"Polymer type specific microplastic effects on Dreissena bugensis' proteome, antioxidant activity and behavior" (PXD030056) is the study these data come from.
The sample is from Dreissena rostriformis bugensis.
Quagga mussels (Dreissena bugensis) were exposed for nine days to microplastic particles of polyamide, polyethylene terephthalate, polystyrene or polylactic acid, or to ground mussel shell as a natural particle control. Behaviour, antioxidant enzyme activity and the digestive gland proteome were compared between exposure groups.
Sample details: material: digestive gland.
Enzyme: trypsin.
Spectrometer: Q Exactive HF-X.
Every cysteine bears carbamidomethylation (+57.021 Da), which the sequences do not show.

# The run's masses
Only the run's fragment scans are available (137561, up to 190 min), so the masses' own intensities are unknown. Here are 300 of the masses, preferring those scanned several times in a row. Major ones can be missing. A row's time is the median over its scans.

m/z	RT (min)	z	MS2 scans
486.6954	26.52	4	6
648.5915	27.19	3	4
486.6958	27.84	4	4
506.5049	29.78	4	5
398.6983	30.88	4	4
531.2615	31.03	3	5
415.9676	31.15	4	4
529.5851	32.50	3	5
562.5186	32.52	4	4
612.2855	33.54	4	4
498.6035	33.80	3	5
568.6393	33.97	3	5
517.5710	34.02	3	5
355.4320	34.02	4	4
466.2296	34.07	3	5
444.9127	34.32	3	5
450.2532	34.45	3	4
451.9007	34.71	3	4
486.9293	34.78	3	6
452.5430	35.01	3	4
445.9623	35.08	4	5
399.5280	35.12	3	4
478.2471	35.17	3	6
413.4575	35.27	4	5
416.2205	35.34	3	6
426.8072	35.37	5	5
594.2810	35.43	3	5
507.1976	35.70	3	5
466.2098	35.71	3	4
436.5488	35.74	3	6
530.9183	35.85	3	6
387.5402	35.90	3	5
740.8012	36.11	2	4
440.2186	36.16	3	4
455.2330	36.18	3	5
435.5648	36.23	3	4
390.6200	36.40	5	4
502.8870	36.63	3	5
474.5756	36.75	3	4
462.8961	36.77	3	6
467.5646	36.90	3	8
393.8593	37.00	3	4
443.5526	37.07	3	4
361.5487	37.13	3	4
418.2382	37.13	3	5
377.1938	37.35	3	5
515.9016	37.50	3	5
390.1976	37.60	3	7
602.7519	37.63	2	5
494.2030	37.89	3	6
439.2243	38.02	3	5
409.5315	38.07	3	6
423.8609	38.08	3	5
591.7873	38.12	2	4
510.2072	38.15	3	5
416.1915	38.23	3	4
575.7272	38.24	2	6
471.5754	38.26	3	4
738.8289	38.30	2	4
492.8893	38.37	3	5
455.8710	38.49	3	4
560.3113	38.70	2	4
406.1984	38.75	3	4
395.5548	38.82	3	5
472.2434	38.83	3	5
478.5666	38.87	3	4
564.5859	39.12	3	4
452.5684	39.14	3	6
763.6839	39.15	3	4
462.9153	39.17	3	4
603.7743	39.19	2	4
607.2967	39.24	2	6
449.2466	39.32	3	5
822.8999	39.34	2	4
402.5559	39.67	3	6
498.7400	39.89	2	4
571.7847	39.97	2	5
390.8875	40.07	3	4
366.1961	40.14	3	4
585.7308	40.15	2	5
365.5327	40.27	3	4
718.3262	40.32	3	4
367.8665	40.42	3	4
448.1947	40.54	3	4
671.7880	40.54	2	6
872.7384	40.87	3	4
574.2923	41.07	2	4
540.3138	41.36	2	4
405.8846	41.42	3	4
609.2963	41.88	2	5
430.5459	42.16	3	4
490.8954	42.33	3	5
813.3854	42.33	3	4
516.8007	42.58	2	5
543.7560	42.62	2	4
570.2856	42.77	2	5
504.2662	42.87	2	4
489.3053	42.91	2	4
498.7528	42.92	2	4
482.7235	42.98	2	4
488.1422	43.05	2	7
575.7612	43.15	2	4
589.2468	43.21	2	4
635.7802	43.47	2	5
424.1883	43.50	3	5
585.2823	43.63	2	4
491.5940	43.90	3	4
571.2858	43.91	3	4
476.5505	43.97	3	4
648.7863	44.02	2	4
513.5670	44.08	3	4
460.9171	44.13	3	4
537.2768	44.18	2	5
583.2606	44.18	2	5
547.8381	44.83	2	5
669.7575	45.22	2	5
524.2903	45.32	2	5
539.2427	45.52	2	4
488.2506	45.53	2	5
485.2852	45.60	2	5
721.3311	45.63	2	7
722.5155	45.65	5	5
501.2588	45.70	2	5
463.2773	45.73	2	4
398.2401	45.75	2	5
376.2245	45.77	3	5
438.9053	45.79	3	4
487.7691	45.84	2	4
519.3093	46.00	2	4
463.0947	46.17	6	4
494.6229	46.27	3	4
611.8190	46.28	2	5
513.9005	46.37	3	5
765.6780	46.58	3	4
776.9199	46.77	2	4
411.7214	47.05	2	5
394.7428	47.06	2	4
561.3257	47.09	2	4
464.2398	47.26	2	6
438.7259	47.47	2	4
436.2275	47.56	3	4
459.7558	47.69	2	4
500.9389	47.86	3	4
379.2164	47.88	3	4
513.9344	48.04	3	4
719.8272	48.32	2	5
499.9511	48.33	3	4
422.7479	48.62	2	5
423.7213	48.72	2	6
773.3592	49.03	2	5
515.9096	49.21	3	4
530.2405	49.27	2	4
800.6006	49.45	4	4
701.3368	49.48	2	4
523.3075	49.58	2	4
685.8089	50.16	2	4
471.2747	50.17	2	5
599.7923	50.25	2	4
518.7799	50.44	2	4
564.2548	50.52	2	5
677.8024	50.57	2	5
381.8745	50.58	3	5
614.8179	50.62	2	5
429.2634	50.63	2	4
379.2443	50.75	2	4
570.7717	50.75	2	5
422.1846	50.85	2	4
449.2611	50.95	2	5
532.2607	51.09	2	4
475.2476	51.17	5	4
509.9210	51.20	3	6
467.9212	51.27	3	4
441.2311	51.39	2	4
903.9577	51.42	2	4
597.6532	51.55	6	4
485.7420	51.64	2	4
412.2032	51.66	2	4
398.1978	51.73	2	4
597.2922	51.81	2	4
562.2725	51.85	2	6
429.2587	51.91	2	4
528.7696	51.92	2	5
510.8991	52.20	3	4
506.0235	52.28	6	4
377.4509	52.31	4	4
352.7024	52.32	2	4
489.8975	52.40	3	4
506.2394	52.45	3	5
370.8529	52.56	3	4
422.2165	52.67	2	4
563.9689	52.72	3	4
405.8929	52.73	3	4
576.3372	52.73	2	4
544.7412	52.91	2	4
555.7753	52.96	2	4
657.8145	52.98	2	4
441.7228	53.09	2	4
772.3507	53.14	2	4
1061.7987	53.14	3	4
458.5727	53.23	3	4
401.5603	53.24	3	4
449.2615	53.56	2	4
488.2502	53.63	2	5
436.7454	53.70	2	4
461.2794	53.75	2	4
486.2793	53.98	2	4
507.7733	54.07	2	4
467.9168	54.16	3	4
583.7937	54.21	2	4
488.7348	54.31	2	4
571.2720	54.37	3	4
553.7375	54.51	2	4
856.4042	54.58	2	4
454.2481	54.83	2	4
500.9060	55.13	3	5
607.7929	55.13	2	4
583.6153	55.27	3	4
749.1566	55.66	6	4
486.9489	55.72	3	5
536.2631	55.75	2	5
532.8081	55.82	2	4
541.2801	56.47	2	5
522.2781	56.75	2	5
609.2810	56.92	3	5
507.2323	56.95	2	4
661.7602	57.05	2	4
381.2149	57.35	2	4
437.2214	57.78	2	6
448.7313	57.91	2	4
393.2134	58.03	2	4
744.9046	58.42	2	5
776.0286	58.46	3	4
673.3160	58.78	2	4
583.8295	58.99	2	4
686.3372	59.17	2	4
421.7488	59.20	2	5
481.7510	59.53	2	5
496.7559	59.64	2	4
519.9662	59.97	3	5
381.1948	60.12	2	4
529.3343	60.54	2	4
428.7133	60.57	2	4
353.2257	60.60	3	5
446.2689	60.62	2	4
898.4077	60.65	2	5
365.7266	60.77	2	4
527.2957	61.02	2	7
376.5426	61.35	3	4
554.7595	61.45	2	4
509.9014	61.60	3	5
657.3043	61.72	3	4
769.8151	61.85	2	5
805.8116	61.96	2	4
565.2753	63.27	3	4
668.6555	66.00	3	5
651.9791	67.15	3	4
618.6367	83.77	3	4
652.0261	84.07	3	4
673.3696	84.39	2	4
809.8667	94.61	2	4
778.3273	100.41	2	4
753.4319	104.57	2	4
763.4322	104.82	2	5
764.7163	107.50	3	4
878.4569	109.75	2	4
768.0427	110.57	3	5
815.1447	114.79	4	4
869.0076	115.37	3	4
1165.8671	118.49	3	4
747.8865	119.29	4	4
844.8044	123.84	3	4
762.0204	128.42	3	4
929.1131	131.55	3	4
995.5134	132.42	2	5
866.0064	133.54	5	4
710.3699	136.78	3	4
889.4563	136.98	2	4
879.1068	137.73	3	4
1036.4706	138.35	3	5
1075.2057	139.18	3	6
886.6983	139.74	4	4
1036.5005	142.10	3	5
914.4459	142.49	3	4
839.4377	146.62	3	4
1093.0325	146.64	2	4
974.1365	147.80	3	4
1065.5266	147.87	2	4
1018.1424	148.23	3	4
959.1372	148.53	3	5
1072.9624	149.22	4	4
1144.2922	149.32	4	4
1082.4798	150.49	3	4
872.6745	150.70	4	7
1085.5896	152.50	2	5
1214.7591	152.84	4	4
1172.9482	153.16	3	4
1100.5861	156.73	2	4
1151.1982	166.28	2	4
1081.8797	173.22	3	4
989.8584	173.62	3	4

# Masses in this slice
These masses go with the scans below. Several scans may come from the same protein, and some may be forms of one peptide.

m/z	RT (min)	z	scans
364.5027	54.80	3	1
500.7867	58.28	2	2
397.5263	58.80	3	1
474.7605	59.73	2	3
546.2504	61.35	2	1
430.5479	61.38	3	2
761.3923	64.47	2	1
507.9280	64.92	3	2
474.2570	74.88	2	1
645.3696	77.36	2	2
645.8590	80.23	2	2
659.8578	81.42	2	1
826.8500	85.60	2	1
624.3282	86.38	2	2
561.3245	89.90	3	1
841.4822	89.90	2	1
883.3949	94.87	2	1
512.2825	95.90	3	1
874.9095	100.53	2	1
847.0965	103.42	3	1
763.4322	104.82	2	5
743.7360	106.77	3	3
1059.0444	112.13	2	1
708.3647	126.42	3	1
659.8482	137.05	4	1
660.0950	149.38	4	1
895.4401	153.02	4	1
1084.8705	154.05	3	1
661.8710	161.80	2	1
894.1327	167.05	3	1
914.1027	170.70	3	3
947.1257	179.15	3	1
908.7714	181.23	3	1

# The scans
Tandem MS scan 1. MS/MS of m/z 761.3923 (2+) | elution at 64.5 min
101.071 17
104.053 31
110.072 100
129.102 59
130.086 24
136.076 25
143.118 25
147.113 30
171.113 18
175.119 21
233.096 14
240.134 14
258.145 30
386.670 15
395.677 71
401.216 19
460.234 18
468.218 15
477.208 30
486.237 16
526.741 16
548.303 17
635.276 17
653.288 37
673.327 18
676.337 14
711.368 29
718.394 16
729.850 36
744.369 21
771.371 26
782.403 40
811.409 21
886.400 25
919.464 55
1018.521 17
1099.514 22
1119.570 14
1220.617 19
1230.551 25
Leading candidate: GLMTTVHAYTATQK
Confidence: 99%
Source protein: Glyceraldehyde-3-phosphate dehydrogenase (DPMN_123012, A0A9D4GTI0, Dreissena polymorpha)
Matched peaks: y1+ 147.11; y5+ 548.30; y6+ 711.37; y7+ 782.40; y8+ 919.46; y8++ 460.23; y9+ 1018.52; y10+ 1119.57; y11+ 1220.62; y12++ 676.34; b2+ 171.11; b8+ 811.41; y1-H2O+ 129.10; y1-NH3+ 130.09; y2-NH3+ 258.15; b5-H2O+ 486.24; a2+ 143.12; int MT 233.10; Q immonium 101.07; M immonium 104.05; H immonium 110.07; Y immonium 136.08

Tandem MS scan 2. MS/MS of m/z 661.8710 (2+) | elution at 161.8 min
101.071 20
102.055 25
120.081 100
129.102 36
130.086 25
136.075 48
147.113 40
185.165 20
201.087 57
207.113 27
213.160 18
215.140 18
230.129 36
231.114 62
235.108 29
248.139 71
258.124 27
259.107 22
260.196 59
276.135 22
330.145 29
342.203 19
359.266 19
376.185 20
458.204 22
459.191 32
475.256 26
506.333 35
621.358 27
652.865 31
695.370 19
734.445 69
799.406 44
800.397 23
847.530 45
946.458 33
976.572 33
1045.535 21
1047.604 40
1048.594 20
Leading candidate: QFAEILDFVLK
Confidence: 99%
Source protein: CYRIA/CYRIB Rac1 binding domain-containing protein (DPMN_083434, A0A9D3Y9B9, Dreissena polymorpha)
Matched peaks: y1+ 147.11; y2+ 260.20; y3+ 359.27; y4+ 506.33; y5+ 621.36; y6+ 734.45; y7+ 847.53; y8+ 976.57; y9+ 1047.60; b2+ 276.14; y1-H2O+ 129.10; y1-NH3+ 130.09; b2-H2O+ 258.12; b2-NH3+ 259.11; b3-NH3+ 330.15; b4-H2O+ 458.20; b4-NH3+ 459.19; b7-H2O+ 799.41; b8-H2O+ 946.46; b9-H2O+ 1045.54; a1+ 101.07; a2+ 248.14; precursor-H2O++ 652.87; int VL-CO 185.17; int AE 201.09; int VL 213.16; int ILD 342.20; int LDF 376.19; int LDFV 475.26; E immonium 102.06; F immonium 120.08

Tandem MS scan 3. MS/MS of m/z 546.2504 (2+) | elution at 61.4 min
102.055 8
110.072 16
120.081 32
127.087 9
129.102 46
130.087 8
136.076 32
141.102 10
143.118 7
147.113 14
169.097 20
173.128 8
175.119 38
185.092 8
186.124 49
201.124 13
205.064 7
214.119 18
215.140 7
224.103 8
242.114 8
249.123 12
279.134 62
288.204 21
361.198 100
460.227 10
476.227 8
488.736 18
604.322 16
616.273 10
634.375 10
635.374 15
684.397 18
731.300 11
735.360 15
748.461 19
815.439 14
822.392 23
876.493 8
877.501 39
Leading candidate: DGPSMKDWR
Confidence: 99%
Source protein: Glyceraldehyde-3-phosphate dehydrogenase (DPMN_123012, A0A9D4GTI0, Dreissena polymorpha)
Matched peaks: y1+ 175.12; y2+ 361.20; y3+ 476.23; y4+ 604.32; y5+ 735.36; y6+ 822.39; y7++ 460.23; y8++ 488.74; b6+ 616.27; b7+ 731.30; a3+ 242.11

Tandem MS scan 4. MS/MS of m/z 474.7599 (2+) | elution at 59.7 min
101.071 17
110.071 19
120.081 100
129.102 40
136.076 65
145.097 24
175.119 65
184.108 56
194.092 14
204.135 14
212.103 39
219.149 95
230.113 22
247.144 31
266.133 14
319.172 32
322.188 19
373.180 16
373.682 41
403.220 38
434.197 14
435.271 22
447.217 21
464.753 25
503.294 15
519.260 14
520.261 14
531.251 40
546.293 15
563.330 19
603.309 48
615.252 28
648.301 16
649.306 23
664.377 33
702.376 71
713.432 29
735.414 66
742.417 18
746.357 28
Leading candidate: FVVGVNEGK
Confidence: 99%
Source protein: Glyceraldehyde-3-phosphate dehydrogenase (DPMN_123012, A0A9D4GTI0, Dreissena polymorpha)
Matched peaks: y2+ 204.14; y4+ 447.22; y5+ 546.29; y6+ 603.31; y7+ 702.38; b2+ 247.14; y1-H2O+ 129.10; a2+ 219.15; F immonium 120.08

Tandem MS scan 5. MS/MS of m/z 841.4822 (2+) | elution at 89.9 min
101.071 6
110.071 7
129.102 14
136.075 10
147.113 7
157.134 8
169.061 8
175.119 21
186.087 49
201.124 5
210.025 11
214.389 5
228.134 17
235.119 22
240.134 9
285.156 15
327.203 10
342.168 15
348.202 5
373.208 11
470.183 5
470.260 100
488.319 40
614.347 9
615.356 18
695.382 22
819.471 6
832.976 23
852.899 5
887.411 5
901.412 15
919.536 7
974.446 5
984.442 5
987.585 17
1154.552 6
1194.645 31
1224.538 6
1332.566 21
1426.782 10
Leading candidate: RVPVQDVSVVDLTVR
Confidence: 80%
Source protein: Glyceraldehyde-3-phosphate dehydrogenase (DPMN_123012, A0A9D4GTI0, Dreissena polymorpha), if the peptide is right
Matched peaks: y1+ 175.12; y4+ 488.32; y9+ 987.59; y13+ 1426.78; b6+ 695.38; b11+ 1194.65; precursor-NH3++ 832.98; Q immonium 101.07

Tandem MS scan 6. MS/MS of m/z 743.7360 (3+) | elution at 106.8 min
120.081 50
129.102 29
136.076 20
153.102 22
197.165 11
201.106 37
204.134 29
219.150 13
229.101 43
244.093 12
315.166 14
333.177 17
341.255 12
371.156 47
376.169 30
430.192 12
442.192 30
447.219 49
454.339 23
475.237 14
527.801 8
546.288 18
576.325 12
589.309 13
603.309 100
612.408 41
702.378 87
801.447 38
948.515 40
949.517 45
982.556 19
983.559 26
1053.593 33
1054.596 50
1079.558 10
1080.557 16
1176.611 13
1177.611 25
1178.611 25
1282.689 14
Relative to scan 4, the neutral mass is about 1280.68 Da heavier. The peaks in common include scan 4's y2+, y4+, y5+, y6+ and y7+.
Leading candidate: KVIISAPSADAPMFVVGVNEGK
Confidence: 99%
Source protein: Glyceraldehyde-3-phosphate dehydrogenase (DPMN_123012, A0A9D4GTI0, Dreissena polymorpha)
Matched peaks: y2+ 204.13; y3+ 333.18; y4+ 447.22; y5+ 546.29; y6+ 603.31; y7+ 702.38; y8+ 801.45; y9+ 948.52; y10+ 1079.56; y11+ 1176.61; b3+ 341.26; b4+ 454.34; b6+ 612.41; b10+ 982.56; b11+ 1053.59; y1-H2O+ 129.10; y3-H2O+ 315.17; y4-NH3+ 430.19; int PM-CO 201.11; int PM 229.10; int NE 244.09; int PSAD 371.16; int PMF 376.17; int PSADA 442.19; int PMFV 475.24; F immonium 120.08; y9+ iso1 949.52

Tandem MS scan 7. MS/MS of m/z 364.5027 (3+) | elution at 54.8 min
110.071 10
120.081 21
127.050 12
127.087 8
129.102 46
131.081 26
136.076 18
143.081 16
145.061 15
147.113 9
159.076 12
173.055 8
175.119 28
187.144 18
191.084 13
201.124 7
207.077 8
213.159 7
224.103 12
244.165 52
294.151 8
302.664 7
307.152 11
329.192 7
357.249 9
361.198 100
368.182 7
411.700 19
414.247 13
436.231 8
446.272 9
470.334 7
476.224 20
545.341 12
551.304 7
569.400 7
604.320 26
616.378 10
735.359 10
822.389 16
Same neutral mass as scan 3, in a different charge state, but 7 min earlier. The peaks in common include that scan's y1+, y2+, y3+, y4+, y5+ and y6+.
Leading candidate: DGPSMKDWR
Confidence: 99%
Source protein: Glyceraldehyde-3-phosphate dehydrogenase (DPMN_123012, A0A9D4GTI0, Dreissena polymorpha)
Matched peaks: y1+ 175.12; y2+ 361.20; y3+ 476.22; y4+ 604.32; y4++ 302.66; y5+ 735.36; y5++ 368.18; y6+ 822.39; y6++ 411.70; y7+++ 307.15; b2+ 173.06; y4-NH3++ 294.15; a2+ 145.06

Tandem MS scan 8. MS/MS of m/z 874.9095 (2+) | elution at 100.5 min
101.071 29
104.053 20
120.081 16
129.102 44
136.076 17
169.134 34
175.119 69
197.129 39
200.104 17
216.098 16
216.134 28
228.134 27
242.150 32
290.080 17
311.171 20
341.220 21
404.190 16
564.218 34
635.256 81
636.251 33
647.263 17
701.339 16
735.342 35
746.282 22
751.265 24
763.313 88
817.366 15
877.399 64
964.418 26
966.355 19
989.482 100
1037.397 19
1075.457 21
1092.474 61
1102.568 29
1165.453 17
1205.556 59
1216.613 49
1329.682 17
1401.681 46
Leading candidate: MTNPVIQNDFSYYR via the M+1 peak
Confidence: 90%
Source protein: CYRIA/CYRIB Rac1 binding domain-containing protein (DPMN_083434, A0A9D3Y9B9, Dreissena polymorpha)
Matched peaks: y1+ 175.12; y5+ 735.34; y7+ 964.42; y8+ 1092.47; y9+ 1205.56; y11+ 1401.68; y11++ 701.34; y8-NH3+ 1075.46; int NPV 311.17; int VIQ 341.22; Q immonium 101.07; M immonium 104.05; F immonium 120.08; Y immonium 136.08

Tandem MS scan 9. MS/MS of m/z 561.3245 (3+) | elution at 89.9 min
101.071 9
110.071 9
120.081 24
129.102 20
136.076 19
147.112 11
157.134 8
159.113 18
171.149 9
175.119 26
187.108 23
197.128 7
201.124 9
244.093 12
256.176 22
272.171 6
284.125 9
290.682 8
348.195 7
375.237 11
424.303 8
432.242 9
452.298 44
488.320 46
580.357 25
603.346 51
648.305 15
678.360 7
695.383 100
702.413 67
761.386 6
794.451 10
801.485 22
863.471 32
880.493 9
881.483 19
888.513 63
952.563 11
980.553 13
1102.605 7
Leading candidate: RVPVQDVSVVDLTVR
Confidence: 99%
Source protein: Glyceraldehyde-3-phosphate dehydrogenase (DPMN_123012, A0A9D4GTI0, Dreissena polymorpha)
Matched peaks: y1+ 175.12; y3+ 375.24; y4+ 488.32; y5+ 603.35; y6+ 702.41; y7+ 801.49; y8+ 888.51; y10+ 1102.61; b2+ 256.18; b4+ 452.30; b5+ 580.36; b5++ 290.68; b6+ 695.38; b6++ 348.20; b7+ 794.45; b8+ 881.48; b9+ 980.55; b2-NH3++ 120.08; b6-NH3+ 678.36; b8-H2O+ 863.47; b8-H2O++ 432.24; a4+ 424.30; a9+ 952.56; int VS-CO 159.11; int VS 187.11; int VP 197.13; int TV 201.12; int QD 244.09; Q immonium 101.07

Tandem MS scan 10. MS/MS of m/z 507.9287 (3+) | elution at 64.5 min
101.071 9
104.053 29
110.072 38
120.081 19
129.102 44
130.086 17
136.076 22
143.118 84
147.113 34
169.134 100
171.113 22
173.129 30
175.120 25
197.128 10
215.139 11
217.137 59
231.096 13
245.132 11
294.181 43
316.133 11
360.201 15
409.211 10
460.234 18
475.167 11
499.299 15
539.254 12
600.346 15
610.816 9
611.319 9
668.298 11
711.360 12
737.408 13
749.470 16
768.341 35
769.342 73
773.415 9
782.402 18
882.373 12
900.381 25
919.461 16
The same neutral mass as scan 1, at another charge and at about the same time. The peaks in common include that scan's b2+, y1+, y6+, y7+, y8+ and y8++.
Leading candidate: GLMTTVHAYTATQK
Confidence: 90%
Source protein: Glyceraldehyde-3-phosphate dehydrogenase (DPMN_123012, A0A9D4GTI0, Dreissena polymorpha)
Matched peaks: y1+ 147.11; y6+ 711.36; y7+ 782.40; y8+ 919.46; y8++ 460.23; y11++ 610.82; b2+ 171.11; y1-H2O+ 129.10; y1-NH3+ 130.09; a2+ 143.12; Q immonium 101.07; M immonium 104.05; H immonium 110.07; Y immonium 136.08; y11++ iso1 611.32

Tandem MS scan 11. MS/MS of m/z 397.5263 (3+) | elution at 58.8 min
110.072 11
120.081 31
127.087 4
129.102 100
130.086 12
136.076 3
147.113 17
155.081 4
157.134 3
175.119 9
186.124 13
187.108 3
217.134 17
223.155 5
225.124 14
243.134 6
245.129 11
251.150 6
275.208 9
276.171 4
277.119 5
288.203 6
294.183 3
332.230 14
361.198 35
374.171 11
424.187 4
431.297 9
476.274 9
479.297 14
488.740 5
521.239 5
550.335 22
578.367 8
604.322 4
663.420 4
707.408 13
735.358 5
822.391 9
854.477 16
Against scan 7, this peptide measures about 99.07 Da heavier. Recurring here: scan 7's y1+, y2+, y4+, y5+ and y6+.
Leading candidate: VDGPSMKDWR
Confidence: 90%
Source protein: Glyceraldehyde-3-phosphate dehydrogenase (DPMN_123012, A0A9D4GTI0, Dreissena polymorpha)
Matched peaks: y1+ 175.12; y2+ 361.20; y4+ 604.32; y5+ 735.36; y6+ 822.39; y8++ 488.74; a2+ 187.11

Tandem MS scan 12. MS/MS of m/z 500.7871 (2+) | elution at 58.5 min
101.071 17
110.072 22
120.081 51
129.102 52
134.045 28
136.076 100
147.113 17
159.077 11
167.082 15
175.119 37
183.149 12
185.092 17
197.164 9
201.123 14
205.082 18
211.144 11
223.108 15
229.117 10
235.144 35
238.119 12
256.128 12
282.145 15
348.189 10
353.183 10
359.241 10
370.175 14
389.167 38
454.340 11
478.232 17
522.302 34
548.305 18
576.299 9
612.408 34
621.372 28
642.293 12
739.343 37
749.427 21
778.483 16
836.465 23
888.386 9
Leading candidate: KVIISAPSAD
Confidence: 85%
Source protein: Glyceraldehyde-3-phosphate dehydrogenase (DPMN_123012, A0A9D4GTI0, Dreissena polymorpha)
Matched peaks: y1+ 134.05; y2+ 205.08; y4+ 389.17; b4+ 454.34; b6+ 612.41; b2-NH3+ 211.14; b8-H2O+ 778.48

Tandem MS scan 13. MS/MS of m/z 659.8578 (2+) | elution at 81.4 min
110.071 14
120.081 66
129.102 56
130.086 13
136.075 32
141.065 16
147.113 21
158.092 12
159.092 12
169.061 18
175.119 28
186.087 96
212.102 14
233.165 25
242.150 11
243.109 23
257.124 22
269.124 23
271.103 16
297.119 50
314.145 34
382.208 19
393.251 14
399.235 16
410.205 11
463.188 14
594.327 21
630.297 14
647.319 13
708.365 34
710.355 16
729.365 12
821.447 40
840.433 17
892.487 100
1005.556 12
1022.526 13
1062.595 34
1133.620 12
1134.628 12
Leading candidate: ANAGIALNSNFVK
Confidence: 99%
Source protein: Glyceraldehyde-3-phosphate dehydrogenase (DPMN_123012, A0A9D4GTI0, Dreissena polymorpha)
Matched peaks: y1+ 147.11; y3+ 393.25; y5+ 594.33; y6+ 708.37; y7+ 821.45; y8+ 892.49; y9+ 1005.56; y10+ 1062.60; y11+ 1133.62; b2+ 186.09; b3+ 257.12; b4+ 314.15; y1-H2O+ 129.10; y1-NH3+ 130.09; b2-NH3+ 169.06; b4-NH3+ 297.12; b5-NH3+ 410.21; a2+ 158.09; int AGI 242.15; int NAG 243.11; F immonium 120.08; y11+ iso1 1134.63

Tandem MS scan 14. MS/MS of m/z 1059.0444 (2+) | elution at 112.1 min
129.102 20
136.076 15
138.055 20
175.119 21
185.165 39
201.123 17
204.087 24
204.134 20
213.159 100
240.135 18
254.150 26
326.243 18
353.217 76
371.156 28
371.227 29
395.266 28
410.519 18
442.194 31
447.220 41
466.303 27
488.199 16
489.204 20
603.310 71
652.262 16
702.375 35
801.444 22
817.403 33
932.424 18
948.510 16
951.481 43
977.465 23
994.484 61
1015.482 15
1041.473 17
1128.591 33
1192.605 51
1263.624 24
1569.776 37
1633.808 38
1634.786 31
Compared with scan 6, the neutral mass is about 112.11 Da lighter. Recurring here: scan 6's y2+, y4+, y6+, y7+, y8+ and y9+.
Leading candidate: VIISAPSADAPM(+15.99)FVVGVNEGK
Confidence: 90%
Source protein: Glyceraldehyde-3-phosphate dehydrogenase (DPMN_123012, A0A9D4GTI0, Dreissena polymorpha)
Matched peaks: y2+ 204.13; y4+ 447.22; y6+ 603.31; y7+ 702.38; y8+ 801.44; y9+ 948.51; y11+ 1192.61; y12+ 1263.62; y16+ 1633.81; y16++ 817.40; b2+ 213.16; b3+ 326.24; y1-H2O+ 129.10; b4-H2O+ 395.27; b5-H2O+ 466.30; a2+ 185.17; int IS 201.12; int PSAD 371.16; int PSADA 442.19

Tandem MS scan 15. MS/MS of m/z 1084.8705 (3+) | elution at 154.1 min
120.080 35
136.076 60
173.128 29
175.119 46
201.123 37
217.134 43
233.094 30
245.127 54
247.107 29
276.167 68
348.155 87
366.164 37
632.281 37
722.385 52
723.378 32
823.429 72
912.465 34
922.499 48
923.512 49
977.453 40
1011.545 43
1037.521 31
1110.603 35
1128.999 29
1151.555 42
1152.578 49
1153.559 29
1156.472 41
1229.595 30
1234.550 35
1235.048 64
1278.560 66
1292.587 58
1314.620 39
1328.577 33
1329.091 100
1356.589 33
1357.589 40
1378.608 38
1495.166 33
Leading candidate: AALEKGEVNVVSINDPFISLDYM(+15.99)VYM(+15.99)FR
Confidence: 90%
Source protein: Glyceraldehyde-3-phosphate dehydrogenase (DPMN_123012, A0A9D4GTI0, Dreissena polymorpha)
Matched peaks: y1+ 175.12; y4+ 632.28; y8+ 1156.47; y10+ 1356.59; b9+ 912.47; b10+ 1011.55; b11+ 1110.60; y7-CH4SO+ 977.45; y10-CH4SO+ 1292.59; F immonium 120.08; Y immonium 136.08; y10+ iso1 1357.59

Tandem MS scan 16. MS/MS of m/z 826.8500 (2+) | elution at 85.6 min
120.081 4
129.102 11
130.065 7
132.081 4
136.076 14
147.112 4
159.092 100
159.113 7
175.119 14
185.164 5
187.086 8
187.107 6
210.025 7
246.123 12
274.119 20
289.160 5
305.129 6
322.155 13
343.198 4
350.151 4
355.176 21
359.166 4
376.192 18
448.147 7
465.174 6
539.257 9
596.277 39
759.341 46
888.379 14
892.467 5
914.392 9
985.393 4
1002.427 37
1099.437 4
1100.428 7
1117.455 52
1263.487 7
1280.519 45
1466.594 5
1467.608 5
Leading candidate: VSWYDNEYGYSNR
Confidence: 99%
Source protein: Glyceraldehyde-3-phosphate dehydrogenase (DPMN_123012, A0A9D4GTI0, Dreissena polymorpha)
Matched peaks: y1+ 175.12; y2+ 289.16; y3+ 376.19; y4+ 539.26; y5+ 596.28; y6+ 759.34; y7+ 888.38; y8+ 1002.43; y9+ 1117.46; y10+ 1280.52; y11+ 1466.59; b2+ 187.11; y3-NH3+ 359.17; y8-NH3+ 985.39; y9-H2O+ 1099.44; y9-NH3+ 1100.43; y10-NH3+ 1263.49; b3-H2O+ 355.18; a2+ 159.11; int SW-CO 246.12; int SW 274.12; int WY-CO 322.16; int WY 350.15; int WYD 465.17; Y immonium 136.08; W immonium 159.09; y11+ iso1 1467.61

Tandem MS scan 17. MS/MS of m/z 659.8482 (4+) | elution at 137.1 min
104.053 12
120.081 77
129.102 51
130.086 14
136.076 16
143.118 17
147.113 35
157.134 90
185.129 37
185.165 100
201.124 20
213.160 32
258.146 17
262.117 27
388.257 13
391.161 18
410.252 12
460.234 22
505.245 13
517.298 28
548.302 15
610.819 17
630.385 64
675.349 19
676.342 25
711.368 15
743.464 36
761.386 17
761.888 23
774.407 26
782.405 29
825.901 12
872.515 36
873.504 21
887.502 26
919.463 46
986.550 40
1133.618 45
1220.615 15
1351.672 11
Against scan 1, the neutral mass is about 1114.59 Da heavier. The peaks in common include that scan's y1+, y5+, y6+, y7+, y8+, y8++, y11+ and y12++.
Leading candidate: VINDKFGIVEGLMTTVHAYTATQK
Confidence: 99%
Source protein: Glyceraldehyde-3-phosphate dehydrogenase (DPMN_123012, A0A9D4GTI0, Dreissena polymorpha)
Matched peaks: y1+ 147.11; y5+ 548.30; y6+ 711.37; y7+ 782.41; y8+ 919.46; y8++ 460.23; y11+ 1220.62; y11++ 610.82; y12+ 1351.67; y12++ 676.34; y14++ 761.39; y15++ 825.90; b2+ 213.16; b7+ 774.41; b8+ 887.50; b9+ 986.55; y1-H2O+ 129.10; y1-NH3+ 130.09; y2-NH3+ 258.15; a2+ 185.17; int TV 201.12; M immonium 104.05; F immonium 120.08; Y immonium 136.08; y14++ iso1 761.89

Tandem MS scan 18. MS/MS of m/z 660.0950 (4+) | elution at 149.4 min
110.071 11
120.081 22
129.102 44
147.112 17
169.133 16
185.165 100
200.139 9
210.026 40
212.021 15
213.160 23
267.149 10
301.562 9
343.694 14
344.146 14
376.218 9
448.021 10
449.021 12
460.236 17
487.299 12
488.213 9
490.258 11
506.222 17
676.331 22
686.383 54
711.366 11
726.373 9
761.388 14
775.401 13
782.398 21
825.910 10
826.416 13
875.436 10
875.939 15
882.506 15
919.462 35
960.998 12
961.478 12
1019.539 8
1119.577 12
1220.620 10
Relative to scan 17, this peptide measures about 0.99 Da heavier. Shared peaks include that scan's y6+, y7+, y8+, y8++, y11+, y12++, y14++ and y15++. Shifted by that mass: scan 17's b7+ to 775.40.
Leading candidate: VIN(+0.98)DKFGIVEGLMTTVHAYTATQK
Confidence: 85%
Source protein: Glyceraldehyde-3-phosphate dehydrogenase (DPMN_123012, A0A9D4GTI0, Dreissena polymorpha)
Matched peaks: y1+ 147.11; y3+ 376.22; y6+ 711.37; y7+ 782.40; y8+ 919.46; y8++ 460.24; y10+ 1119.58; y11+ 1220.62; y12++ 676.33; y14++ 761.39; y15++ 825.91; y16++ 875.44; b2+ 213.16; b7+ 775.40; y1-H2O+ 129.10; a2+ 185.17; int IN(+0.98)D 344.15; int N(+0.98)DKF 506.22; H immonium 110.07; F immonium 120.08; y15++ iso1 826.42; y16++ iso1 875.94

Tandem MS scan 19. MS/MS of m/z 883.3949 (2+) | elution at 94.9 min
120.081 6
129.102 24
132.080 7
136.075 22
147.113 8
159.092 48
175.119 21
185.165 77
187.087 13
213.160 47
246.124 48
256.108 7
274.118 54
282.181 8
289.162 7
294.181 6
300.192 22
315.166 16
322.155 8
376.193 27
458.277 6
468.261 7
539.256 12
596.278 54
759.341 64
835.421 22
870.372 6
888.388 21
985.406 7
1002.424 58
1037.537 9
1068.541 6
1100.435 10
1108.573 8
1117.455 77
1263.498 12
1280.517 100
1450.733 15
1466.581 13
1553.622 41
Compared with scan 16, the neutral mass is about 113.09 Da heavier. Shared peaks include that scan's y3+, y4+, y5+, y6+, y7+, y8+, y9+ and y10+. Moved by the same mass: scan 16's b2+ to 300.19 (b3+ here).
Leading candidate: LVSWYDNEYGYSNR
Confidence: 99%
Source protein: Glyceraldehyde-3-phosphate dehydrogenase (DPMN_123012, A0A9D4GTI0, Dreissena polymorpha)
Matched peaks: y1+ 175.12; y2+ 289.16; y3+ 376.19; y4+ 539.26; y5+ 596.28; y6+ 759.34; y7+ 888.39; y8+ 1002.42; y9+ 1117.46; y10+ 1280.52; y12+ 1553.62; b2+ 213.16; b3+ 300.19; y7-H2O+ 870.37; y8-NH3+ 985.41; y9-NH3+ 1100.44; y10-NH3+ 1263.50; b3-H2O+ 282.18; b4-H2O+ 468.26; a2+ 185.17; int SW-CO 246.12; int SW-H2O 256.11; int SW 274.12; Y immonium 136.08; W immonium 159.09

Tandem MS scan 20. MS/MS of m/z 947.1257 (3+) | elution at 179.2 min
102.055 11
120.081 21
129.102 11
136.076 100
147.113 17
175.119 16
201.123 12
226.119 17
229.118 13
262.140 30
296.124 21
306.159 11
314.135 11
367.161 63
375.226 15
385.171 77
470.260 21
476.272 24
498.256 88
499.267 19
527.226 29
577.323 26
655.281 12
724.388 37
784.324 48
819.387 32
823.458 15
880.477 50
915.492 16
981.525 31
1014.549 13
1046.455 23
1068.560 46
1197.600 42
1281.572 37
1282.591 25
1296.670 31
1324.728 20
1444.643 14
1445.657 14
Leading candidate: DPTAIPWGADGAEYVVESTGVFTTIDK
Confidence: 99%
Source protein: Glyceraldehyde-3-phosphate dehydrogenase (DPMN_123012, A0A9D4GTI0, Dreissena polymorpha)
Matched peaks: y1+ 147.11; y2+ 262.14; y3+ 375.23; y4+ 476.27; y5+ 577.32; y6+ 724.39; y7+ 823.46; y8+ 880.48; y9+ 981.53; y10+ 1068.56; y11+ 1197.60; y12+ 1296.67; b3+ 314.14; b4+ 385.17; b5+ 498.26; b13+ 1281.57; b14+ 1444.64; y1-H2O+ 129.10; b3-H2O+ 296.12; b4-H2O+ 367.16; a5+ 470.26; int VE-CO 201.12; int VE 229.12; int PWGAD 527.23; E immonium 102.06; F immonium 120.08; Y immonium 136.08; b14+ iso1 1445.66

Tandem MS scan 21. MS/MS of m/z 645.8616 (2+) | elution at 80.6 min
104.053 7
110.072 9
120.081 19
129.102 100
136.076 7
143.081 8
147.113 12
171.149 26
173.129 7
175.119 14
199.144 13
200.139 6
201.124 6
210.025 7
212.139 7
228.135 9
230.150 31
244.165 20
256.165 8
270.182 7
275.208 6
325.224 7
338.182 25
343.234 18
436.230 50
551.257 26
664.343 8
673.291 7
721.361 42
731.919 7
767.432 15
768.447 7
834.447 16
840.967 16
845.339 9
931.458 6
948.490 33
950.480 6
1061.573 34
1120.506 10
Leading candidate: TKINIGIN(+0.98)GFGR
Confidence: 99%
Source protein: Glyceraldehyde-3-phosphate dehydrogenase (DPMN_123012, A0A9D4GTI0, Dreissena polymorpha)
Matched peaks: y1+ 175.12; y4+ 436.23; y5+ 551.26; y6+ 664.34; y7+ 721.36; y8+ 834.45; y9+ 948.49; y10+ 1061.57; b2+ 230.15; b3+ 343.23; y9-NH3+ 931.46; b2-H2O+ 212.14; b3-H2O+ 325.22; int IN-CO 200.14; int IN 228.14; F immonium 120.08

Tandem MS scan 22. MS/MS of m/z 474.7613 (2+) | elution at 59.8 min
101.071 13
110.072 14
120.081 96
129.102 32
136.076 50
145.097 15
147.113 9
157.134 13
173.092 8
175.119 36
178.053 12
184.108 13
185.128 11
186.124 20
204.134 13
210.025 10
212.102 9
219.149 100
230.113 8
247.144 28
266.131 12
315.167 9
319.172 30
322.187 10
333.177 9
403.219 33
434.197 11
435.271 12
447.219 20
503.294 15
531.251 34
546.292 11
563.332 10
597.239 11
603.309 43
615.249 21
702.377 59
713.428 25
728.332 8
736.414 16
Same precursor as scan 4 and at about the same time. Recurring here: scan 4's b2+, y2+, y4+, y5+, y6+ and y7+.
Leading candidate: FVVGVNEGK
Confidence: 99%
Source protein: Glyceraldehyde-3-phosphate dehydrogenase (DPMN_123012, A0A9D4GTI0, Dreissena polymorpha)
Matched peaks: y1+ 147.11; y2+ 204.13; y3+ 333.18; y4+ 447.22; y5+ 546.29; y6+ 603.31; y7+ 702.38; b2+ 247.14; y1-H2O+ 129.10; y2-H2O+ 186.12; y3-H2O+ 315.17; a2+ 219.15; F immonium 120.08

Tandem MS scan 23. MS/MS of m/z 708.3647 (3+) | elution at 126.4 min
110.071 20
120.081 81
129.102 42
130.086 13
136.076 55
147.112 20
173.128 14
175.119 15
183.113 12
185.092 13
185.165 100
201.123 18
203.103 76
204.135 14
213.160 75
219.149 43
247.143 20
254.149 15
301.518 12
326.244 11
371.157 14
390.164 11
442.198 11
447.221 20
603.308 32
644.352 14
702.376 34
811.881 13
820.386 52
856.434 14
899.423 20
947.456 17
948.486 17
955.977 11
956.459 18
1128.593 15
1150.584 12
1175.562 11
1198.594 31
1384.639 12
Relative to scan 14, the neutral mass is about 6.00 Da heavier. Shared peaks include scan 14's b2+, b3+, y2+, y4+, y6+ and y7+. Shifted by that mass, divided by the ion's charge: scan 14's y16++ to 820.39.
Leading candidate: VIISAPSADAPMFVVGVNEGK with a sodium ion in place of a proton (+21.982 Da) (unlocalised)
Confidence: 90%
Source protein: Glyceraldehyde-3-phosphate dehydrogenase (DPMN_123012, A0A9D4GTI0, Dreissena polymorpha)
Matched peaks: y1+ 147.11; y2+ 204.14; y4+ 447.22; y6+ 603.31; y7+ 702.38; y13+ 1384.64; y16++ 820.39; y18++ 899.42; y19++ 955.98; b2+ 213.16; b3+ 326.24; b12+ 1175.56; y1-H2O+ 129.10; y1-NH3+ 130.09; y16-NH3++ 811.88; y19-NH3++ 947.46; a2+ 185.17; int IS-CO 173.13; int IS-H2O 183.11; int PS 185.09; int IS 201.12; int FV-CO 219.15; int FV 247.14; F immonium 120.08

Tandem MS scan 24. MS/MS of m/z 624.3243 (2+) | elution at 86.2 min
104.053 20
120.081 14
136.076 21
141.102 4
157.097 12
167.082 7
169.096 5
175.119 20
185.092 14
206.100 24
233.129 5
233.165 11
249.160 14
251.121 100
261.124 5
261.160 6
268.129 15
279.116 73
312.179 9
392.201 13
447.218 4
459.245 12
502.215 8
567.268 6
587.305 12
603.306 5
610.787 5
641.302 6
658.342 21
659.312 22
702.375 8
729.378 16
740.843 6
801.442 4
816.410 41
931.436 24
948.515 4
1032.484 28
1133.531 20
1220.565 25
Compared with scan 6, this peptide measures about 981.55 Da lighter. Shared peaks include that scan's y4+, y6+ and y9+.
Leading candidate: APMFVVGVNEGK
Confidence: 80%
Source protein: Glyceraldehyde-3-phosphate dehydrogenase (DPMN_123012, A0A9D4GTI0, Dreissena polymorpha), if the peptide is right
Matched peaks: y4+ 447.22; y6+ 603.31; y9+ 948.52; b2+ 169.10; b7+ 702.38; b8+ 801.44; a2+ 141.10; M immonium 104.05; F immonium 120.08

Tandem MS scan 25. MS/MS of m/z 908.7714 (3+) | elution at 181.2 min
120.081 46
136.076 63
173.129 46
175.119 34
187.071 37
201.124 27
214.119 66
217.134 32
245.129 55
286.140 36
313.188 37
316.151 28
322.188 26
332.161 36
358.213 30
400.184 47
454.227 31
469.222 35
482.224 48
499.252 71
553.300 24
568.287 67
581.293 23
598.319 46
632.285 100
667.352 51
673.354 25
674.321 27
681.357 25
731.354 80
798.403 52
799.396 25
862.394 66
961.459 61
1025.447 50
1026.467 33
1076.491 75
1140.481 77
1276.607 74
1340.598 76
Leading candidate: GEVNVVSINDPFISLDYMVYM(+15.99)FR
Confidence: 99%
Source protein: Glyceraldehyde-3-phosphate dehydrogenase (DPMN_123012, A0A9D4GTI0, Dreissena polymorpha)
Matched peaks: y1+ 175.12; y2+ 322.19; y3+ 469.22; y4+ 632.29; y5+ 731.35; y6+ 862.39; y7+ 1025.45; y8+ 1140.48; y10+ 1340.60; b2+ 187.07; b3+ 286.14; b4+ 400.18; b5+ 499.25; b6+ 598.32; y4-CH4SO+ 568.29; y5-CH4SO+ 667.35; y7-CH4SO+ 961.46; y8-CH4SO+ 1076.49; y10-CH4SO+ 1276.61; b5-NH3+ 482.22; b6-NH3+ 581.29; int SI-CO 173.13; int SI 201.12; int VN 214.12; int PF-CO 217.13; int PF 245.13; int VNV 313.19; int SLD 316.15; int PFI 358.21; int PFISLD 673.35; F immonium 120.08; Y immonium 136.08

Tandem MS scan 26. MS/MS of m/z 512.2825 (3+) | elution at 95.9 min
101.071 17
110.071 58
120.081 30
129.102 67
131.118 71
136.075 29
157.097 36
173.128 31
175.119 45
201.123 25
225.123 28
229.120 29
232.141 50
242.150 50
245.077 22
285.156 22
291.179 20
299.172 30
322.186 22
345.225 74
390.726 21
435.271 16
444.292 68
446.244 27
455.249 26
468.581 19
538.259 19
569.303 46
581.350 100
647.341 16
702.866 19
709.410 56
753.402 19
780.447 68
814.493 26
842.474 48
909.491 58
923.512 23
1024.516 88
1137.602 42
Leading candidate: IQGVLDEAQHVLGR
Confidence: 99%
Source protein: CYRIA/CYRIB Rac1 binding domain-containing protein (DPMN_083434, A0A9D3Y9B9, Dreissena polymorpha)
Matched peaks: y1+ 175.12; y2+ 232.14; y3+ 345.23; y4+ 444.29; y5+ 581.35; y5++ 291.18; y6+ 709.41; y7+ 780.45; y7++ 390.73; y8+ 909.49; y8++ 455.25; y9+ 1024.52; y10+ 1137.60; y10++ 569.30; b2+ 242.15; b3+ 299.17; y8-H2O++ 446.24; y13-NH3++ 702.87; b2-NH3+ 225.12; int GV-CO 129.10; int GV 157.10; int LD-CO 201.12; int LD 229.12; int DE 245.08; int QGV 285.16; Q immonium 101.07; H immonium 110.07

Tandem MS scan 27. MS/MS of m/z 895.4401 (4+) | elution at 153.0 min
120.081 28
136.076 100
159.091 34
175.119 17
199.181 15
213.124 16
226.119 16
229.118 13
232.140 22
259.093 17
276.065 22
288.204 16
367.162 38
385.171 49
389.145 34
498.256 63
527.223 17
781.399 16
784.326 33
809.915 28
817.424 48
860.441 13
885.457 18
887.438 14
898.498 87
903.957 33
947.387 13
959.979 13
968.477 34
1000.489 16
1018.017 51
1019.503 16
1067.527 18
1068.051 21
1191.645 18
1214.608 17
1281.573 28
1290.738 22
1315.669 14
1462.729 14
Leading candidate: DPTAIPWGADGAEYVVESTGVFTTIDKCEAHLK via the M+1 peak
Confidence: 90%
Source protein: Glyceraldehyde-3-phosphate dehydrogenase (DPMN_123012, A0A9D4GTI0, Dreissena polymorpha)
Matched peaks: y7+ 885.46; y8+ 1000.49; y10+ 1214.61; y11+ 1315.67; y12+ 1462.73; y14++ 809.92; y15++ 860.44; y16++ 903.96; y17++ 968.48; y18++ 1018.02; b4+ 385.17; b5+ 498.26; b13+ 1281.57; b4-H2O+ 367.16; int VE 229.12; int PWGAD 527.22; F immonium 120.08; Y immonium 136.08; W immonium 159.09

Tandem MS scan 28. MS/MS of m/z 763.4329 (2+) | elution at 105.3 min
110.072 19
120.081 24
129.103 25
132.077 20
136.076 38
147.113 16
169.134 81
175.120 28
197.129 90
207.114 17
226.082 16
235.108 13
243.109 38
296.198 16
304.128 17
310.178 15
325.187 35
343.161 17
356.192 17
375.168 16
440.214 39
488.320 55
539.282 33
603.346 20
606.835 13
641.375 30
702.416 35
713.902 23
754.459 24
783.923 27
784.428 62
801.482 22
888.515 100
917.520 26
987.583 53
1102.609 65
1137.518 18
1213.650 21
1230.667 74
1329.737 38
Against scan 9, the neutral mass is about 156.10 Da lighter. Shared peaks include scan 9's y1+, y4+, y5+, y6+, y7+, y8+ and y10+. Shifted by that mass: that scan's b4+ to 296.20 (b3+ here), b6+ to 539.28 (b5+ here).
Leading candidate: VPVQDVSVVDLTVR
Confidence: 99%
Source protein: Glyceraldehyde-3-phosphate dehydrogenase (DPMN_123012, A0A9D4GTI0, Dreissena polymorpha)
Matched peaks: y1+ 175.12; y4+ 488.32; y5+ 603.35; y6+ 702.42; y7+ 801.48; y8+ 888.52; y9+ 987.58; y10+ 1102.61; y11+ 1230.67; y12+ 1329.74; y13++ 713.90; b2+ 197.13; b3+ 296.20; b5+ 539.28; y11-NH3+ 1213.65; y11-H2O++ 606.84; a2+ 169.13; int PVQ 325.19; int VQD 343.16; int PVQD 440.21

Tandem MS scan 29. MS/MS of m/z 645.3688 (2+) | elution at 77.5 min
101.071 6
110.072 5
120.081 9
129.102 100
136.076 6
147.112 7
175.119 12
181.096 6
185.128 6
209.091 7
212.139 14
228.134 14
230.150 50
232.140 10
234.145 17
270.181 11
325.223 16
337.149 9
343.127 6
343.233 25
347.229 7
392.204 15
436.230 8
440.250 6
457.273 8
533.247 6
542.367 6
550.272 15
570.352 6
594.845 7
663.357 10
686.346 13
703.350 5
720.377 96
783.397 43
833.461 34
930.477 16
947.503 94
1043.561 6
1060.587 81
Relative to scan 21, the neutral mass is about 0.99 Da lighter. The peaks in common include that scan's b2+, b3+, y1+ and y4+. Moved by the same mass: that scan's y5+ to 550.27, y6+ to 663.36, y7+ to 720.38, y8+ to 833.46, y9+ to 947.50.
Leading candidate: TKINIGINGFGR
Confidence: 99%
Source protein: Glyceraldehyde-3-phosphate dehydrogenase (DPMN_123012, A0A9D4GTI0, Dreissena polymorpha)
Matched peaks: y1+ 175.12; y2+ 232.14; y4+ 436.23; y5+ 550.27; y6+ 663.36; y7+ 720.38; y8+ 833.46; y9+ 947.50; y10+ 1060.59; y11++ 594.85; b2+ 230.15; b3+ 343.23; b4+ 457.27; y5-NH3+ 533.25; y7-NH3+ 703.35; y9-NH3+ 930.48; y10-NH3+ 1043.56; b2-H2O+ 212.14; b3-H2O+ 325.22; b4-NH3+ 440.25; int IN 228.13; F immonium 120.08

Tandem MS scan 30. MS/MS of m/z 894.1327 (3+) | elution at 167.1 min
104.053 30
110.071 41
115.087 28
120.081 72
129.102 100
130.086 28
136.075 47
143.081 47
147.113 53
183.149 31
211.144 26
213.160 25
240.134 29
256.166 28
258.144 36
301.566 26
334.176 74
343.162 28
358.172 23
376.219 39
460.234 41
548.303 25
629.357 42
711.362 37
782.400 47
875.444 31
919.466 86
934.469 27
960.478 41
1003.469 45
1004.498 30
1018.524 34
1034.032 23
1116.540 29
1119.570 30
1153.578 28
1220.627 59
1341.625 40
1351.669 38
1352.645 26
Leading candidate: VIND(+14.02)KFGIVE(+14.02)GLM(+15.99)TTVHAYTATQK
Confidence: 25%
Runners-up: VIND(+14.02)K(+14.02)FGIVEGLM(+15.99)TTVHAYTATQK (10%); VINDK(+14.02)FGIVE(+14.02)GLM(+15.99)TTVHAYTATQK (5%)
Source protein: Glyceraldehyde-3-phosphate dehydrogenase (DPMN_123012, A0A9D4GTI0, Dreissena polymorpha), if the peptide is right
Matched peaks under the best match: y1+ 147.11; y3+ 376.22; y5+ 548.30; y6+ 711.36; y7+ 782.40; y8+ 919.47; y8++ 460.23; y9+ 1018.52; y10+ 1119.57; y11+ 1220.63; b2+ 213.16; y1-H2O+ 129.10; y1-NH3+ 130.09; y2-NH3+ 258.14; M immonium 104.05; H immonium 110.07; F immonium 120.08; Y immonium 136.08

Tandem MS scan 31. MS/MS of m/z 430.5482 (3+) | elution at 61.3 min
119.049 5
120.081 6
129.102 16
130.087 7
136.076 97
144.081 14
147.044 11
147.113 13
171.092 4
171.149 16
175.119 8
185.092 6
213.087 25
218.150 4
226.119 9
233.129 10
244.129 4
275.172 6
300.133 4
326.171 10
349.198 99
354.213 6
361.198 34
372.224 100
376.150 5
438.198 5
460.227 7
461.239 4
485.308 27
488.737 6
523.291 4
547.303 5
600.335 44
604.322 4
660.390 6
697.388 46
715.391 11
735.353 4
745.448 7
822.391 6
Against scan 11, this peptide measures about 99.07 Da heavier. Shared peaks include scan 11's y1+, y2+, y4+, y5+, y6+ and y8++.
Leading candidate: VVDGPSMKDWR
Confidence: 90%
Source protein: Glyceraldehyde-3-phosphate dehydrogenase (DPMN_123012, A0A9D4GTI0, Dreissena polymorpha)
Matched peaks: y1+ 175.12; y2+ 361.20; y4+ 604.32; y5+ 735.35; y6+ 822.39; y7++ 460.23; y8++ 488.74; a2+ 171.15

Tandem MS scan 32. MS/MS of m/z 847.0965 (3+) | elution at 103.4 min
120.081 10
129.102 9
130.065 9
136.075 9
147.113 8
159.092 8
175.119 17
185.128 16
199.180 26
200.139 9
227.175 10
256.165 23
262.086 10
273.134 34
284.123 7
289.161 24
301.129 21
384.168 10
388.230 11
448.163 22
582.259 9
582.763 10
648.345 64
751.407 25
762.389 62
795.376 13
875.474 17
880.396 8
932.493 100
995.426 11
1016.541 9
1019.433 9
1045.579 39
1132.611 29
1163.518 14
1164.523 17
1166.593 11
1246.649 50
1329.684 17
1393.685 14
Leading candidate: no reliable match

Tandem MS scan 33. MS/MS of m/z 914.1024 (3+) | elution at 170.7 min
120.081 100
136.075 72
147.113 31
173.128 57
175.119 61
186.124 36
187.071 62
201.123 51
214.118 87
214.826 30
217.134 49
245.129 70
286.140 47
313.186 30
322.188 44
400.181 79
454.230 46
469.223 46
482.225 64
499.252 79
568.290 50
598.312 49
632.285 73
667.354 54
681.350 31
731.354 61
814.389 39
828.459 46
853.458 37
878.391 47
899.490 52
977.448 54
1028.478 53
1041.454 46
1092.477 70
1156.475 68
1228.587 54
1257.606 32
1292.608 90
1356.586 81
Compared with scan 25, this peptide measures about 15.99 Da heavier. Recurring here: that scan's b4+, b5+, b6+, y1+, y2+, y3+, y4+ and y5+. Shifted by that mass: that scan's y6+ to 878.39, y7+ to 1041.45, y8+ to 1156.48, y10+ to 1356.59.
Leading candidate: GEVNVVSINDPFISLDYM(+15.99)VYM(+15.99)FR
Confidence: 99%
Source protein: Glyceraldehyde-3-phosphate dehydrogenase (DPMN_123012, A0A9D4GTI0, Dreissena polymorpha)
Matched peaks: y1+ 175.12; y2+ 322.19; y3+ 469.22; y4+ 632.29; y5+ 731.35; y6+ 878.39; y7+ 1041.45; y8+ 1156.48; y10+ 1356.59; y16++ 1028.48; b2+ 187.07; b3+ 286.14; b4+ 400.18; b5+ 499.25; b6+ 598.31; y4-CH4SO+ 568.29; y5-CH4SO+ 667.35; y6-CH4SO+ 814.39; y7-CH4SO+ 977.45; y8-CH4SO+ 1092.48; b5-NH3+ 482.23; int SI-CO 173.13; int VN-CO 186.12; int SI 201.12; int VN 214.12; int PF-CO 217.13; int PF 245.13; int VNV 313.19; F immonium 120.08; Y immonium 136.08

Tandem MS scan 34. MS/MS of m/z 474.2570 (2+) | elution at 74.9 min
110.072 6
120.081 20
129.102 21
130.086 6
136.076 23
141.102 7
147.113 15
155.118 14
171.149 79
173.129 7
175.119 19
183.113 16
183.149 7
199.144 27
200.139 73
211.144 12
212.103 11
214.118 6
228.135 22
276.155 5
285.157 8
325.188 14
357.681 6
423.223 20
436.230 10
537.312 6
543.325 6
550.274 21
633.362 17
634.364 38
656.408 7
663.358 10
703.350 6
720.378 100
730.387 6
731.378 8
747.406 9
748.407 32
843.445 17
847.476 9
Compared with scan 29, this peptide measures about 342.22 Da lighter. Recurring here: scan 29's y1+, y4+, y5+, y6+ and y7+.
Leading candidate: NIGINGFGR
Confidence: 99%
Source protein: Glyceraldehyde-3-phosphate dehydrogenase (DPMN_123012, A0A9D4GTI0, Dreissena polymorpha)
Matched peaks: y1+ 175.12; y4+ 436.23; y5+ 550.27; y6+ 663.36; y7+ 720.38; b2+ 228.14; b3+ 285.16; y7-NH3+ 703.35; a2+ 200.14; F immonium 120.08

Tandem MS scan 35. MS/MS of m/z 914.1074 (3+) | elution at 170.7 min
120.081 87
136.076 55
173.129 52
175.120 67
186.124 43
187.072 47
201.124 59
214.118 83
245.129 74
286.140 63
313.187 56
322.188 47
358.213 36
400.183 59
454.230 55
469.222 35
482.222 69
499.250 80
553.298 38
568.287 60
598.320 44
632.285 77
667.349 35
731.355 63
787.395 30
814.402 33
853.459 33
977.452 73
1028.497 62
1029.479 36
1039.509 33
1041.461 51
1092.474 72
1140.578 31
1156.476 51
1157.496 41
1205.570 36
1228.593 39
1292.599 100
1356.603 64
The same precursor as scan 33 and at about the same time. The peaks in common include scan 33's y2+, y3+, y4+, y5+, y7+, y8+, y10+ and y16++.
Leading candidate: GEVNVVSINDPFISLDYM(+15.99)VYM(+15.99)FR
Confidence: 99%
Source protein: Glyceraldehyde-3-phosphate dehydrogenase (DPMN_123012, A0A9D4GTI0, Dreissena polymorpha)
Matched peaks: y1+ 175.12; y2+ 322.19; y3+ 469.22; y4+ 632.29; y5+ 731.36; y7+ 1041.46; y8+ 1156.48; y10+ 1356.60; y16++ 1028.50; b2+ 187.07; b3+ 286.14; b4+ 400.18; b5+ 499.25; b6+ 598.32; y4-CH4SO+ 568.29; y7-CH4SO+ 977.45; y9-CH4SO+ 1205.57; y10-CH4SO+ 1292.60; b5-NH3+ 482.22; b7-H2O+ 667.35; int SI-CO 173.13; int VN-CO 186.12; int SI 201.12; int VN 214.12; int PF 245.13; int VNV 313.19; int PFI 358.21; F immonium 120.08; Y immonium 136.08

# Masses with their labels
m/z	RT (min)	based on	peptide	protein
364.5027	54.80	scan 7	DGPSMKDWR	Glyceraldehyde-3-phosphate dehydrogenase (A0A9D4GTI0)
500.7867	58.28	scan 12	KVIISAPSAD	Glyceraldehyde-3-phosphate dehydrogenase (A0A9D4GTI0)
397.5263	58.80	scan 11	VDGPSMKDWR	Glyceraldehyde-3-phosphate dehydrogenase (A0A9D4GTI0)
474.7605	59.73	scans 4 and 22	FVVGVNEGK	Glyceraldehyde-3-phosphate dehydrogenase (A0A9D4GTI0)
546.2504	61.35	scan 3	DGPSMKDWR	Glyceraldehyde-3-phosphate dehydrogenase (A0A9D4GTI0)
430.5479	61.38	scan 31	VVDGPSMKDWR	Glyceraldehyde-3-phosphate dehydrogenase (A0A9D4GTI0)
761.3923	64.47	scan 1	GLMTTVHAYTATQK	Glyceraldehyde-3-phosphate dehydrogenase (A0A9D4GTI0)
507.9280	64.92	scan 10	GLMTTVHAYTATQK	Glyceraldehyde-3-phosphate dehydrogenase (A0A9D4GTI0)
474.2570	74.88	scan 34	NIGINGFGR	Glyceraldehyde-3-phosphate dehydrogenase (A0A9D4GTI0)
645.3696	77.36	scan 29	TKINIGINGFGR	Glyceraldehyde-3-phosphate dehydrogenase (A0A9D4GTI0)
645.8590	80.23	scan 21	TKINIGIN(+0.98)GFGR	Glyceraldehyde-3-phosphate dehydrogenase (A0A9D4GTI0)
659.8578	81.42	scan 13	ANAGIALNSNFVK	Glyceraldehyde-3-phosphate dehydrogenase (A0A9D4GTI0)
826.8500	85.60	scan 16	VSWYDNEYGYSNR	Glyceraldehyde-3-phosphate dehydrogenase (A0A9D4GTI0)
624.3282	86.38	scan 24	APMFVVGVNEGK (uncertain)	Glyceraldehyde-3-phosphate dehydrogenase (A0A9D4GTI0), if the peptide is right
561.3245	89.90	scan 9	RVPVQDVSVVDLTVR	Glyceraldehyde-3-phosphate dehydrogenase (A0A9D4GTI0)
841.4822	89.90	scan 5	RVPVQDVSVVDLTVR (uncertain)	Glyceraldehyde-3-phosphate dehydrogenase (A0A9D4GTI0), if the peptide is right
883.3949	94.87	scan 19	LVSWYDNEYGYSNR	Glyceraldehyde-3-phosphate dehydrogenase (A0A9D4GTI0)
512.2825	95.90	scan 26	IQGVLDEAQHVLGR	CYRIA/CYRIB Rac1 binding domain-containing protein (A0A9D3Y9B9)
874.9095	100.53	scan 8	MTNPVIQNDFSYYR via the M+1 peak	CYRIA/CYRIB Rac1 binding domain-containing protein (A0A9D3Y9B9)
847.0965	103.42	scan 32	unknown	-
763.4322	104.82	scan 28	VPVQDVSVVDLTVR	Glyceraldehyde-3-phosphate dehydrogenase (A0A9D4GTI0)
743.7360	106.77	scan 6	KVIISAPSADAPMFVVGVNEGK	Glyceraldehyde-3-phosphate dehydrogenase (A0A9D4GTI0)
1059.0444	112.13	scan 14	VIISAPSADAPM(+15.99)FVVGVNEGK	Glyceraldehyde-3-phosphate dehydrogenase (A0A9D4GTI0)
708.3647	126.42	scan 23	VIISAPSADAPMFVVGVNEGK plus a sodium ion in place of a proton (+21.982 Da), site not determined	Glyceraldehyde-3-phosphate dehydrogenase (A0A9D4GTI0)
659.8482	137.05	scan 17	VINDKFGIVEGLMTTVHAYTATQK	Glyceraldehyde-3-phosphate dehydrogenase (A0A9D4GTI0)
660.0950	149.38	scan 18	VIN(+0.98)DKFGIVEGLMTTVHAYTATQK	Glyceraldehyde-3-phosphate dehydrogenase (A0A9D4GTI0)
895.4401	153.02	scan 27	DPTAIPWGADGAEYVVESTGVFTTIDKCEAHLK via the M+1 peak	Glyceraldehyde-3-phosphate dehydrogenase (A0A9D4GTI0)
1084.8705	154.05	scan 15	AALEKGEVNVVSINDPFISLDYM(+15.99)VYM(+15.99)FR	Glyceraldehyde-3-phosphate dehydrogenase (A0A9D4GTI0)
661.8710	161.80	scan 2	QFAEILDFVLK	CYRIA/CYRIB Rac1 binding domain-containing protein (A0A9D3Y9B9)
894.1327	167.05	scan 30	VIND(+14.02)KFGIVE(+14.02)GLM(+15.99)TTVHAYTATQK (only a guess)	Glyceraldehyde-3-phosphate dehydrogenase (A0A9D4GTI0), if the peptide is right
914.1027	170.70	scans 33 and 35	GEVNVVSINDPFISLDYM(+15.99)VYM(+15.99)FR	Glyceraldehyde-3-phosphate dehydrogenase (A0A9D4GTI0)
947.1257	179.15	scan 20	DPTAIPWGADGAEYVVESTGVFTTIDK	Glyceraldehyde-3-phosphate dehydrogenase (A0A9D4GTI0)
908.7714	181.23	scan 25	GEVNVVSINDPFISLDYMVYM(+15.99)FR	Glyceraldehyde-3-phosphate dehydrogenase (A0A9D4GTI0)

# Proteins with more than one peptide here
- Scans 1, 3, 4, 6, 7, 9, 10, 11, 12, 13, 14, 15, 16, 17, 18, 19, 20, 21, 22, 23, 25, 27, 28, 29, 31, 33, 34 and 35: 20 peptides of Glyceraldehyde-3-phosphate dehydrogenase (DPMN_123012, A0A9D4GTI0, Dreissena polymorpha). These scans cover residues 2-13, 21-48, 81-113, 118-139, 163-197, 234-248 and 297-323 of its 337 residues. Scans 5, 24 and 30 may belong here too.
- Scans 2, 8 and 26: 3 peptides of CYRIA/CYRIB Rac1 binding domain-containing protein (DPMN_083434, A0A9D3Y9B9, Dreissena polymorpha). These scans cover residues 41-54, 133-143 and 149-162 of its 330 residues.